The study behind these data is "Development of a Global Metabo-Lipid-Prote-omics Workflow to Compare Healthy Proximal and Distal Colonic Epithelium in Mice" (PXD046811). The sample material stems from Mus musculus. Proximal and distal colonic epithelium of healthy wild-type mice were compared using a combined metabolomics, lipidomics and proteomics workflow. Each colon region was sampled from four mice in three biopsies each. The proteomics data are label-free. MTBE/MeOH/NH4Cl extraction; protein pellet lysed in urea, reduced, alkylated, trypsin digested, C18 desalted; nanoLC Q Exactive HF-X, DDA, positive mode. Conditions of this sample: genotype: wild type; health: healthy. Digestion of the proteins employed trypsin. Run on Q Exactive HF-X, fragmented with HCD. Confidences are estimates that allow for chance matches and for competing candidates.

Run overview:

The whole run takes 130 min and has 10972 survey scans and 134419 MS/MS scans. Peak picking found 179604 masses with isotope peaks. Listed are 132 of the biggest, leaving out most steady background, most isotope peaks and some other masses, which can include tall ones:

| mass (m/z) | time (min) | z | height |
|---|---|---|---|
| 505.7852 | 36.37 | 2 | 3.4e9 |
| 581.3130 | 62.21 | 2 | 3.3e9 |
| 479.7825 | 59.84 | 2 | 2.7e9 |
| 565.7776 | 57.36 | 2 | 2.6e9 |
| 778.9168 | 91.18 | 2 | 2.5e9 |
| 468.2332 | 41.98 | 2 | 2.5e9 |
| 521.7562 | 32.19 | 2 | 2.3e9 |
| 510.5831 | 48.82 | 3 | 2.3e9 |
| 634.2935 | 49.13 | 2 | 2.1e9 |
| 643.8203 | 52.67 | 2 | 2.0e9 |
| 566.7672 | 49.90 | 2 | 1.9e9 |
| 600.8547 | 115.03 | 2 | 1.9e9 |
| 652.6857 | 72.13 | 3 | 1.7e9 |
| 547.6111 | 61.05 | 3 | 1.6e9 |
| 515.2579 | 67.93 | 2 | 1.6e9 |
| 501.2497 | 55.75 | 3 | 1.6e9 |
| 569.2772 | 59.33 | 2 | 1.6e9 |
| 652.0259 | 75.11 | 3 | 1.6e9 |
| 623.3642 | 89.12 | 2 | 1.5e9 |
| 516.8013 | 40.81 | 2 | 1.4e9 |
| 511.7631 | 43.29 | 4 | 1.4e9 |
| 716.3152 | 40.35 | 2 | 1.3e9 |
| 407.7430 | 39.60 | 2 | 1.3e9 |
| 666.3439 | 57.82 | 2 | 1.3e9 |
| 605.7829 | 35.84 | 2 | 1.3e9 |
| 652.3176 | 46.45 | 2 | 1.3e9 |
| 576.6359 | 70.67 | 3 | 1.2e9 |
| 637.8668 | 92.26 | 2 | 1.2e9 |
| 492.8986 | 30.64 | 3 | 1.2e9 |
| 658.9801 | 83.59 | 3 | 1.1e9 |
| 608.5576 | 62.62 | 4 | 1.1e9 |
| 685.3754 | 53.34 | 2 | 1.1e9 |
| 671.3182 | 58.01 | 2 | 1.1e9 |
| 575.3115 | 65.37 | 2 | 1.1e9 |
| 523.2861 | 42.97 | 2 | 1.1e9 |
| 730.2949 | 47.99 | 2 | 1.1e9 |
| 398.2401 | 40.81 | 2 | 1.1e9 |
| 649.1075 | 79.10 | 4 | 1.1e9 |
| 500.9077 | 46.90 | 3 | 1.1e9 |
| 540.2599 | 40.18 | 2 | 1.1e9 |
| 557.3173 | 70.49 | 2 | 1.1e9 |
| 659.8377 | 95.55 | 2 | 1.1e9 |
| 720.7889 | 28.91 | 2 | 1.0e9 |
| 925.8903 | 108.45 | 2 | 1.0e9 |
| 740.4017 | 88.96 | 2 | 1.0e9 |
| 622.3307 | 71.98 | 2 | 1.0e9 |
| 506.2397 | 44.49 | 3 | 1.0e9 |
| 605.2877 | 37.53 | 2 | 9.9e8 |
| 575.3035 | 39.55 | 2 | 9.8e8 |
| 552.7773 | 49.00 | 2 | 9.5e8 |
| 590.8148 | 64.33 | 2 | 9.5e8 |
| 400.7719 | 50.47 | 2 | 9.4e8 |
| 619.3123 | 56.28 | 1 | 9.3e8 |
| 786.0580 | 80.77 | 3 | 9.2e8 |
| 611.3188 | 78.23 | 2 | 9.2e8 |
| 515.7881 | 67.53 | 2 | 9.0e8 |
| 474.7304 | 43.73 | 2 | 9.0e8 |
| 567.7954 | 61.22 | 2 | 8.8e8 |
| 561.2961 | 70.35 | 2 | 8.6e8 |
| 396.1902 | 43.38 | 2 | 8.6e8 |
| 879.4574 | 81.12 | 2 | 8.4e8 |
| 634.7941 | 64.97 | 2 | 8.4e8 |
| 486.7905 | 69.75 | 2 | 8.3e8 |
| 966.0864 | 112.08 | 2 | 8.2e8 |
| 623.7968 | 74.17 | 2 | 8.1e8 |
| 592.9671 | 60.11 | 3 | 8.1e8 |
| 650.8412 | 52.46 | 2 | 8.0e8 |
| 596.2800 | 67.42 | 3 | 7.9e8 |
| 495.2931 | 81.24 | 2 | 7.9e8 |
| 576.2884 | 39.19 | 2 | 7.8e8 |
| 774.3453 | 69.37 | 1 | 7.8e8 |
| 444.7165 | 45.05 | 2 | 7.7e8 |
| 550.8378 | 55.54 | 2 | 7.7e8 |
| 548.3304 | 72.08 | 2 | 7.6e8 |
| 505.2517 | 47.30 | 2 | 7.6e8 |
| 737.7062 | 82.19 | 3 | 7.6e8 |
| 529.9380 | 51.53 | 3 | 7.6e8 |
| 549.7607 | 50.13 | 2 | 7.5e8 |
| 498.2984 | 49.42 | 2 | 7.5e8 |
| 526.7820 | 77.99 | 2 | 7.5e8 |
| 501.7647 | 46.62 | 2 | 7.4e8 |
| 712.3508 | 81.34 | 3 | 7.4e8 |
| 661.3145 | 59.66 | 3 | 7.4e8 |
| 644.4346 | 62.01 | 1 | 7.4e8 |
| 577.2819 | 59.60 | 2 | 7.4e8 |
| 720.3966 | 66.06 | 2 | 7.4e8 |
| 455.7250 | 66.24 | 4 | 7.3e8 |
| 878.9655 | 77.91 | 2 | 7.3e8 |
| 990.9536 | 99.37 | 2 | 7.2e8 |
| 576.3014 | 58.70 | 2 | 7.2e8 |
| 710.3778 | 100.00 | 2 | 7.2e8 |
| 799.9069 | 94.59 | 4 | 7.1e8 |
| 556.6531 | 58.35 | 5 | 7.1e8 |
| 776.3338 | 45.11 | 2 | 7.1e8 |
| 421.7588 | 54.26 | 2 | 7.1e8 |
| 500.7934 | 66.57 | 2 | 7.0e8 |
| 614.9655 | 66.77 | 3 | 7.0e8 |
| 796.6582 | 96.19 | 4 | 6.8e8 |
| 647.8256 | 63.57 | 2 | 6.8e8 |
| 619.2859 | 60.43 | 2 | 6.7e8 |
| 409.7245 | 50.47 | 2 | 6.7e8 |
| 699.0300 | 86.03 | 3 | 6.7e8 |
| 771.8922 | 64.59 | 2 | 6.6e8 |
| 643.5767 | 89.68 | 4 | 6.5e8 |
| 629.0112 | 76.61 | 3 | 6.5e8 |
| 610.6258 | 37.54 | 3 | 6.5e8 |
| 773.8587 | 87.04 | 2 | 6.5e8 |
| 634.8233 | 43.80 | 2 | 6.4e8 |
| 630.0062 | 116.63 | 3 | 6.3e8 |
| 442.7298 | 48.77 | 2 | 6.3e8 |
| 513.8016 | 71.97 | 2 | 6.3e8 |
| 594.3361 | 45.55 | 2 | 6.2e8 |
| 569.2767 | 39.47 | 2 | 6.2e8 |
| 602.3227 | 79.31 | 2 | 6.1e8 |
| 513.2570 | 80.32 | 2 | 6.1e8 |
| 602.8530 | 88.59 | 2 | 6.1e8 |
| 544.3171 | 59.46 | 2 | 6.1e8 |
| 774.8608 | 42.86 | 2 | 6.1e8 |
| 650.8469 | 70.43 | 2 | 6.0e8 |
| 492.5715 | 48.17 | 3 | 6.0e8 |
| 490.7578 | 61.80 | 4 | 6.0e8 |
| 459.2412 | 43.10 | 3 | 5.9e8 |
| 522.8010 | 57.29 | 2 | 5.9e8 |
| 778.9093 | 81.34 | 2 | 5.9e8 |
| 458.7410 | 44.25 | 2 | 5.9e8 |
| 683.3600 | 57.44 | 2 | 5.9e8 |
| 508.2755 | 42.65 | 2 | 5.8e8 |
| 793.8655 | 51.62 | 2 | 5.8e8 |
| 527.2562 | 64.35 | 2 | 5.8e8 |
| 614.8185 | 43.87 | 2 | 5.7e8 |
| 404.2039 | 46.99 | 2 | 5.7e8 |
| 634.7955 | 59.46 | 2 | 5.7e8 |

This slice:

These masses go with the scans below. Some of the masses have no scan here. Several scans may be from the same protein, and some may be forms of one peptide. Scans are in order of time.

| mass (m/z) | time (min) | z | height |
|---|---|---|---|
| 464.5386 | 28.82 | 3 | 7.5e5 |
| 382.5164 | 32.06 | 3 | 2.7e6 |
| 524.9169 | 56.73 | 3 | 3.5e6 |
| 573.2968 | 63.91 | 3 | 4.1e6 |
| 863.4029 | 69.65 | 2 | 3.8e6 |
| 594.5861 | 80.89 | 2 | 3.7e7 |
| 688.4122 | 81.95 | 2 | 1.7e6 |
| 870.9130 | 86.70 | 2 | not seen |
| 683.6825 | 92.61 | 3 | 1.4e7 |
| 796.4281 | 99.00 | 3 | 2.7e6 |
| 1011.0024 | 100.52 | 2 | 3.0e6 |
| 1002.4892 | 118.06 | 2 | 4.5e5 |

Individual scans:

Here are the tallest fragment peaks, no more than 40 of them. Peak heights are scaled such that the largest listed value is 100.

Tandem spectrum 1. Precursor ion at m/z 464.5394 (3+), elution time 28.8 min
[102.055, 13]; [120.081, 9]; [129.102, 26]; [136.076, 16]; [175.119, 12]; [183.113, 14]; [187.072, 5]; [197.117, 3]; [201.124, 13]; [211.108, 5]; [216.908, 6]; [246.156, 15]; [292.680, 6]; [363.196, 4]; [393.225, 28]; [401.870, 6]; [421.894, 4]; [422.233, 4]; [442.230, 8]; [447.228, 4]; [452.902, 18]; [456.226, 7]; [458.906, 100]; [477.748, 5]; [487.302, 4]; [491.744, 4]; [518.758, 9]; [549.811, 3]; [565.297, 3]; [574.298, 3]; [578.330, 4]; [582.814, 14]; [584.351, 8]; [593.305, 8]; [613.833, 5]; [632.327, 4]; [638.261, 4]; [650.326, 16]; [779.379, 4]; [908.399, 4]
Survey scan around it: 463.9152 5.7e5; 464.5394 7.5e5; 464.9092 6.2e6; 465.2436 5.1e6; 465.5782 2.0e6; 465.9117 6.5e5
Peak assignments: y1-H2O = 129.10 | y10-NH3++ = 638.26 | b2-NH3 = 211.11 | immonium F = 120.08
Leading candidate: VQFC(+57.02)HTDDNQK
Est. probability: 60%

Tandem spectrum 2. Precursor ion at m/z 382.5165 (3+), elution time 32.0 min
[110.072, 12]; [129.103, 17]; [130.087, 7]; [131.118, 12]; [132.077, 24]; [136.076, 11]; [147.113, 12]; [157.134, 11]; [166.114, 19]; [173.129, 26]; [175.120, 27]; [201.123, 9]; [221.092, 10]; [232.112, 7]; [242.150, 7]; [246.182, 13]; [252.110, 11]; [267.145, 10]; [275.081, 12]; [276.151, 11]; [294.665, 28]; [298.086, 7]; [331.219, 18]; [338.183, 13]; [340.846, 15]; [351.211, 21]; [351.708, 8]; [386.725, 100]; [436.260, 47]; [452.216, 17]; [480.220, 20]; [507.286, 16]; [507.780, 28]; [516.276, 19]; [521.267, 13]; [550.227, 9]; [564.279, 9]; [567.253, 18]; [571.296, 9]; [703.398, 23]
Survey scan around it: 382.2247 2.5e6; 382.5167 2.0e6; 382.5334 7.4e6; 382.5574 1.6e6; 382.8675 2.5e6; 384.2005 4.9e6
Peak assignments: y1 = 175.12 | y2 = 338.18 | y4 = 567.25 | b3 = 252.11 | b5 = 480.22 | y4-NH3 = 550.23 | immonium H = 110.07 | immonium Y = 136.08
Leading candidate: GGHVEVDNYR
Est. probability: 99%

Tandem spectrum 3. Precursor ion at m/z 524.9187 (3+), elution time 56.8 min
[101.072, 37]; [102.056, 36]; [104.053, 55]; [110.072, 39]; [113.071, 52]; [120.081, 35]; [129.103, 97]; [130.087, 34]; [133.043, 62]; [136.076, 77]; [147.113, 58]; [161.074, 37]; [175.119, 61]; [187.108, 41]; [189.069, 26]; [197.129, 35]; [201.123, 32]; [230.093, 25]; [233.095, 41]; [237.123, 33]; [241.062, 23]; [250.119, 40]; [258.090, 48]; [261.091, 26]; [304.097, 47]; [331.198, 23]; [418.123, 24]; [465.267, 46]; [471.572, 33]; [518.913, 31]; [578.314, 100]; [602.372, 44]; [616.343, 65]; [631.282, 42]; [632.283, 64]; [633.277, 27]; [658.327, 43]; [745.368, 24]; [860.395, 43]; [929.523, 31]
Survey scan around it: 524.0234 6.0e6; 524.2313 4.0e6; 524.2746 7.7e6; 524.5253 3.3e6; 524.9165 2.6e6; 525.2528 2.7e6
Peak assignments: y1 = 147.11 | y8 = 929.52 | y8++ = 465.27 | y10++ = 578.31 | y11++ = 658.33 | y12+++ = 471.57 | b2 = 258.09 | b3 = 418.12 | y1-H2O = 129.10 | y1-NH3 = 130.09 | a1 = 133.04 | a2 = 230.09 | parent-H2O+++ = 518.91 | immonium E = 102.06 | immonium M = 104.05
Leading candidate: C(+57.02)PC(+57.02)PEPLRGVMEK
Est. probability: 90%

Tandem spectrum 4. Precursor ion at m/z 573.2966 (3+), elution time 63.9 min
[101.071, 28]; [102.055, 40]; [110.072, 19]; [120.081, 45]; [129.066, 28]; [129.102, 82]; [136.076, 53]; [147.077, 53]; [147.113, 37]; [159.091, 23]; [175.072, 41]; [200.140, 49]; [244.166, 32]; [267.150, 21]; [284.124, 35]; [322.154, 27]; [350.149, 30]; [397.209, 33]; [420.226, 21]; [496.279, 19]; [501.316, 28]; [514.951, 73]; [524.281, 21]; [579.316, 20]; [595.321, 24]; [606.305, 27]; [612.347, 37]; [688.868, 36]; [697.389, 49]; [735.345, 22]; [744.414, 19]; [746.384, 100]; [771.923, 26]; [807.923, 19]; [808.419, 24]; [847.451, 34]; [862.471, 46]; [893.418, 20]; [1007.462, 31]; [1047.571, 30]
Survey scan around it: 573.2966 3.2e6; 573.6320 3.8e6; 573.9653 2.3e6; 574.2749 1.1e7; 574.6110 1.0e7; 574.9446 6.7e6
Peak assignments: y1 = 147.11 | y3 = 420.23 | y4 = 606.31 | y5 = 735.35 | y7 = 893.42 | y8 = 1007.46 | b5 = 612.35 | y1-H2O = 129.10 | b5-NH3 = 595.32 | immonium Q = 101.07 | immonium E = 102.06 | immonium W = 159.09
Leading candidate: KLQNQVNGTEWSWK
Est. probability: 99%

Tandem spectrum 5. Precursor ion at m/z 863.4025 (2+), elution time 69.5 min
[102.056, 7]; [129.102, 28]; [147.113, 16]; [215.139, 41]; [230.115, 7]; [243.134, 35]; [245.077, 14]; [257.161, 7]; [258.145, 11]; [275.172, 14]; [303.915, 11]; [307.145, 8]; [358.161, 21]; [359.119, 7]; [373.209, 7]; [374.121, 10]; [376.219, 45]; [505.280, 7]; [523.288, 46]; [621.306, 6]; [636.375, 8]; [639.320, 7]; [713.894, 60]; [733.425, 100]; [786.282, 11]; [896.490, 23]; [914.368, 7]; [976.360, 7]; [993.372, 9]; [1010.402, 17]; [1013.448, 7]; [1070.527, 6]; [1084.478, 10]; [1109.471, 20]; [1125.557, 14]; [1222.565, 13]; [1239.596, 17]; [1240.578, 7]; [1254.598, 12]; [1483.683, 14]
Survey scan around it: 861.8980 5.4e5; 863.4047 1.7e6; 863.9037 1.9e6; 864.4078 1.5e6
Peak assignments: y1 = 147.11 | y2 = 275.17 | y3 = 376.22 | y4 = 523.29 | y5 = 636.38 | y6 = 733.43 | y7 = 896.49 | y9 = 1125.56 | y10 = 1239.60 | y12 = 1483.68 | b2 = 243.13 | b3 = 358.16 | b8 = 993.37 | y1-H2O = 129.10 | y2-H2O = 257.16 | y2-NH3 = 258.15 | y4-H2O = 505.28 | y10-NH3 = 1222.57 | b8-NH3 = 976.36 | a2 = 215.14 | TQ internal = 230.12 | ED internal = 245.08 | DEN internal = 359.12 | EDE internal = 374.12 | immonium E = 102.06
Leading candidate: IEDENDNYPIFTQK
Est. probability: 99%
Looks chimeric with: TTGLVGLAVC(+57.02)DTPHER/2 at m/z 863.44, with b4 = 373.21 | y5 = 639.32 | y8 = 1013.45 | y9 = 1084.48 | y11 = 1254.60

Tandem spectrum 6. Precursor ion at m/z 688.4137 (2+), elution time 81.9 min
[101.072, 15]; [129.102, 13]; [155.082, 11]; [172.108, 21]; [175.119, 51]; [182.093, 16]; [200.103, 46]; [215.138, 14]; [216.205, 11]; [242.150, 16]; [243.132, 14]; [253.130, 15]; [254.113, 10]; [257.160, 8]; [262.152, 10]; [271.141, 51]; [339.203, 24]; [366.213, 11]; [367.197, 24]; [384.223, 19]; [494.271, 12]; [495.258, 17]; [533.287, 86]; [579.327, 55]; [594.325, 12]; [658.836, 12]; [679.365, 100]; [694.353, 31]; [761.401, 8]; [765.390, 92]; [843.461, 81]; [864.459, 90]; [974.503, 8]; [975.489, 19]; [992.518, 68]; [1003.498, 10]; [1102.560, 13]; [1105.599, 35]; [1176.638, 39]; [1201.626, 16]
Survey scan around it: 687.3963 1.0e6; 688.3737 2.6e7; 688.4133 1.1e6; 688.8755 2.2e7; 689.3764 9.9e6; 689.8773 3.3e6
Peak assignments: b2 = 243.13 | y1-H2O = 129.10 | a2 = 215.14 | immonium Q = 101.07
Leading candidate: ELIDKYQLLIK
Est. probability: 45%
Close rivals: KM(+15.99)VLIRTIETR 10%
More than one sequence is compatible with the scan.
Looks chimeric with: QAALQVADGFISR/2 at m/z 688.37, with y1 = 175.12 | b2 = 200.10 | y2 = 262.15 | b3 = 271.14 | b4 = 384.22 | y5 = 579.33 | y6 = 694.35 | y7 = 765.39 | y8 = 864.46 | y9 = 992.52 | y10 = 1105.60 | y11 = 1176.64 | b12 = 1201.63

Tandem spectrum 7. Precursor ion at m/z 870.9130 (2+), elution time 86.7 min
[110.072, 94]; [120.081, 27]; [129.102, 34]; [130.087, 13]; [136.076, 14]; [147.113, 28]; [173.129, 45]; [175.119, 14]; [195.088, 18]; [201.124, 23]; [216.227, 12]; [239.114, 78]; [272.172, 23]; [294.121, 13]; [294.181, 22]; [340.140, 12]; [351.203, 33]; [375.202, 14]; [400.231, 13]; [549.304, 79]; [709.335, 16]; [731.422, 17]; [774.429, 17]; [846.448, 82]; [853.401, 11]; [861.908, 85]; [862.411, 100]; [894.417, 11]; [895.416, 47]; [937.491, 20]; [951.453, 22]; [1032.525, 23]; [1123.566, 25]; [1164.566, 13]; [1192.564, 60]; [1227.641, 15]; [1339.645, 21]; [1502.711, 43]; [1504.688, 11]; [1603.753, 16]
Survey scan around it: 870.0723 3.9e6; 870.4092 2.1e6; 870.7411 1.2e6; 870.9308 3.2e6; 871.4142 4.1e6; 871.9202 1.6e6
Peak assignments: y1 = 175.12 | y2 = 272.17 | y3 = 400.23 | y6 = 774.43 | y7 = 937.49 | y8 = 1123.57 | y10 = 1339.65 | y11 = 1502.71 | y12 = 1603.75 | b2 = 239.11 | parent-H2O++ = 861.91 | NFI internal = 375.20 | immonium H = 110.07 | immonium F = 120.08 | immonium Y = 136.08 | parent-H2O++ isotope = 862.41
Leading candidate: HTYSEWYNFIQPR
Est. probability: 99%
Looks chimeric with: RSIQFVDWC(+57.02)PTGFK/2 at m/z 870.93, with y1 = 147.11 | y2 = 294.18 | y3 = 351.20 | y5 = 549.30 | y6 = 709.34 | b6 = 731.42 | b7 = 846.45 | y7 = 895.42 | b8 = 1032.53 | b9 = 1192.56

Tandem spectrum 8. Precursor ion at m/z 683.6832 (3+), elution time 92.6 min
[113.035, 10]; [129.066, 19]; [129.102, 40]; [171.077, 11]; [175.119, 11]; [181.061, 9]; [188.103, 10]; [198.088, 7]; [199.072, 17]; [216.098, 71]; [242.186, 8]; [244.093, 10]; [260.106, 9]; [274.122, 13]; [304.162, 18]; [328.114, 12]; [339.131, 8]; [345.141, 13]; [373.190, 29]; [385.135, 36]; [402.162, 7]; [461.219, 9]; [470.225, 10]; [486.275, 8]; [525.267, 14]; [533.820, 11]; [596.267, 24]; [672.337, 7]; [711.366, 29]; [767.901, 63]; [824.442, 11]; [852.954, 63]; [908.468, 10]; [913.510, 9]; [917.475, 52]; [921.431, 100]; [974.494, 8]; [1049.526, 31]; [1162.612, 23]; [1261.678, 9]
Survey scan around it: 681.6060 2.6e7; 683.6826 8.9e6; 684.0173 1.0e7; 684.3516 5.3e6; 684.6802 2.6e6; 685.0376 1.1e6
Peak assignments: y1 = 175.12 | y2 = 304.16 | y4 = 596.27 | y7 = 921.43 | y7++ = 461.22 | y8 = 1049.53 | y8++ = 525.27 | y9 = 1162.61 | y10 = 1261.68 | y11++ = 711.37 | y12++ = 767.90 | y13++ = 824.44 | y14++ = 852.95 | y15++ = 917.48 | y16++ = 974.49 | b2 = 216.10 | b3 = 345.14 | b4 = 402.16 | y15-H2O++ = 908.47 | b2-H2O = 198.09 | b2-NH3 = 199.07 | b3-NH3 = 328.11 | b4-NH3 = 385.14 | a2 = 188.10 | IK internal = 242.19 | NE internal = 244.09 | C(+57.02)V internal = 260.11 | LC(+57.02) internal = 274.12 | LC(+57.02)V internal = 373.19 | ILC(+57.02)V internal = 486.28
Leading candidate: TNEGILC(+57.02)VIKPLDYEER
Est. probability: 99%

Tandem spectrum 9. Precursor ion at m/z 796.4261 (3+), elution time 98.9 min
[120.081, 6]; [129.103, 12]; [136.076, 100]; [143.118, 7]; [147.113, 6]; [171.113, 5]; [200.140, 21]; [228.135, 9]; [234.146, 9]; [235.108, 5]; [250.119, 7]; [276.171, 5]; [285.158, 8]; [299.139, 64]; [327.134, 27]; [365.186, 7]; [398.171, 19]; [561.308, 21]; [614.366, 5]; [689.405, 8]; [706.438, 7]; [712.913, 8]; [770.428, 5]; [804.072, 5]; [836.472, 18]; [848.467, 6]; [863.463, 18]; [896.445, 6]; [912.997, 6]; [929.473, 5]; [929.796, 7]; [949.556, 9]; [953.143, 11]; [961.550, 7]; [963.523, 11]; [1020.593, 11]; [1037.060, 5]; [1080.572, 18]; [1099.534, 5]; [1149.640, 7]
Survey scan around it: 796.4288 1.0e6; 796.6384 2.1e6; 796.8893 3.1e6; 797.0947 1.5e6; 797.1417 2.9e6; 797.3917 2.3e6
Peak assignments: y12++ = 712.91 | y13++ = 770.43 | y14++ = 863.46 | y15++ = 913.00 | y16++ = 963.52 | y17++ = 1037.06 | y18++ = 1080.57 | b2 = 228.14 | a2 = 200.14 | immonium F = 120.08
Leading candidate: NISFTVWDVGGQDKIRPLWR
Est. probability: 90%
Looks chimeric with: YYAVNYPLRDGIDDESYEAIFKPVMSK/4 at m/z 796.64, with y1 = 147.11 | y2 = 234.15 | b2 = 327.13 | y3 = 365.19 | b3 = 398.17 | y5 = 561.31 | y6 = 689.41 | y7 = 836.47 | y8 = 949.56 | y9 = 1020.59 | y10 = 1149.64

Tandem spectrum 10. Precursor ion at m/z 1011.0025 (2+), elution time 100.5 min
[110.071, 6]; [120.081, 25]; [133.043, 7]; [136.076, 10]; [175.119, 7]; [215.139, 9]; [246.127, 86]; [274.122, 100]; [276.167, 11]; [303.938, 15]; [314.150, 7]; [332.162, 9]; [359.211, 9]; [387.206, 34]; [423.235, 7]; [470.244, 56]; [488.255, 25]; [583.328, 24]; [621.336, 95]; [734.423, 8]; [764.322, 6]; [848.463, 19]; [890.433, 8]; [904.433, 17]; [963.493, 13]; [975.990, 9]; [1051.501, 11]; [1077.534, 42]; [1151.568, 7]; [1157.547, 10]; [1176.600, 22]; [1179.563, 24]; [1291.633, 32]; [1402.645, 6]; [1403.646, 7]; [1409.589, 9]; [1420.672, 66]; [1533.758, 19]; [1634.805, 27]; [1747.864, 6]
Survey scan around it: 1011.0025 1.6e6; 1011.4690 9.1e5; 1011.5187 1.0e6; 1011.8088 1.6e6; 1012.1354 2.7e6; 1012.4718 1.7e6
Peak assignments: y1 = 175.12 | y2 = 276.17 | y3 = 423.24 | y5 = 621.34 | y6 = 734.42 | y7 = 848.46 | y8 = 963.49 | y9 = 1077.53 | y10 = 1176.60 | y11 = 1291.63 | y12 = 1420.67 | y13 = 1533.76 | y14 = 1634.81 | b2 = 274.12 | b3 = 387.21 | b4 = 488.26 | y12-NH3 = 1403.65 | b4-H2O = 470.24 | b5-H2O = 583.33 | a1 = 133.04 | a2 = 246.13 | a3 = 359.21 | IT internal = 215.14 | immonium F = 120.08
Leading candidate: C(+57.02)IITIEDVNDNLPTFTR
Est. probability: 99%

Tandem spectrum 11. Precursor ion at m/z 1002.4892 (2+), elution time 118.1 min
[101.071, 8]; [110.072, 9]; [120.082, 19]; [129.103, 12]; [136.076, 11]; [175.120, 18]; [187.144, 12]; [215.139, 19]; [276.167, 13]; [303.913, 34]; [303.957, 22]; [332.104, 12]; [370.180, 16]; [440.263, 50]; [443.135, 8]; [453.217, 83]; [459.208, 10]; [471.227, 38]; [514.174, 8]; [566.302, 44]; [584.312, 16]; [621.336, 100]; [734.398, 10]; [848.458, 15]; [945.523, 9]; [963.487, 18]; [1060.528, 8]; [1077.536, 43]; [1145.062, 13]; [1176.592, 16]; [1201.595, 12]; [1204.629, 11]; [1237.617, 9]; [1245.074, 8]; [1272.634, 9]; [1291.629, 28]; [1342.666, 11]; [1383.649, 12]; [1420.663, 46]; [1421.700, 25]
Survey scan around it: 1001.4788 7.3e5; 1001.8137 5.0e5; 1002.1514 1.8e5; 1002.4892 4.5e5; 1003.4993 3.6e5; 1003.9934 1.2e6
Relative to scan 10, the neutral mass is about 17.03 Da lighter. Shared peaks include that scan's y2, y5, y7, y8, y9, y10, y11 and y12. Moved by the same mass: that scan's b3 to 370.18, b4 to 471.23.
Peak assignments: y1 = 175.12 | y2 = 276.17 | y5 = 621.34 | y7 = 848.46 | y8 = 963.49 | y9 = 1077.54 | y10 = 1176.59 | y11 = 1291.63 | y12 = 1420.66 | b3 = 370.18 | b4 = 471.23 | b5 = 584.31 | b12 = 1383.65 | b4-H2O = 453.22 | b5-H2O = 566.30 | IT-CO internal = 187.14 | IT internal = 215.14 | TIED internal = 459.21 | immonium F = 120.08
Leading candidate: C(+39.99)IITIEDVNDNLPTFTR
Est. probability: 70%

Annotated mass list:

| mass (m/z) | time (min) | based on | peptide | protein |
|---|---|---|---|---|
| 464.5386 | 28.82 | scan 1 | VQFC(+57.02)HTDDNQK (uncertain) | Dsc2, if the peptide is right |
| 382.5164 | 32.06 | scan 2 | GGHVEVDNYR | Dsc2 |
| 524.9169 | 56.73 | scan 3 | C(+57.02)PC(+57.02)PEPLRGVMEK | Ube2z |
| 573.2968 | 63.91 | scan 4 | KLQNQVNGTEWSWK | Xpo1 |
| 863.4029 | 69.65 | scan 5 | IEDENDNYPIFTQK | Dsc2 |
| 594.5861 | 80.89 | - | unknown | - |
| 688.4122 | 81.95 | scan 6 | ELIDKYQLLIK (only a guess) | Dsc2, if the peptide is right |
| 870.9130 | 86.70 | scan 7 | HTYSEWYNFIQPR | Dsc2 |
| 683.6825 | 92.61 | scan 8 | TNEGILC(+57.02)VIKPLDYEER | Dsc2 |
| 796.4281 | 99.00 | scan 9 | NISFTVWDVGGQDKIRPLWR | Arf1 (or a close relative) |
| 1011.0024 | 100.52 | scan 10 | C(+57.02)IITIEDVNDNLPTFTR | Dsc2 |
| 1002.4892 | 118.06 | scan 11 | C(+39.99)IITIEDVNDNLPTFTR (uncertain) | Dsc2, if the peptide is right |

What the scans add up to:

- Scans 2, 5, 7, 8 and 10: 5 peptides of Desmocollin-2 (Dsc2, P55292). These scans cover residues 233-246, 341-357, 412-428 and 812-834 of its 902 residues. Scans 1, 6 and 11 may belong here too.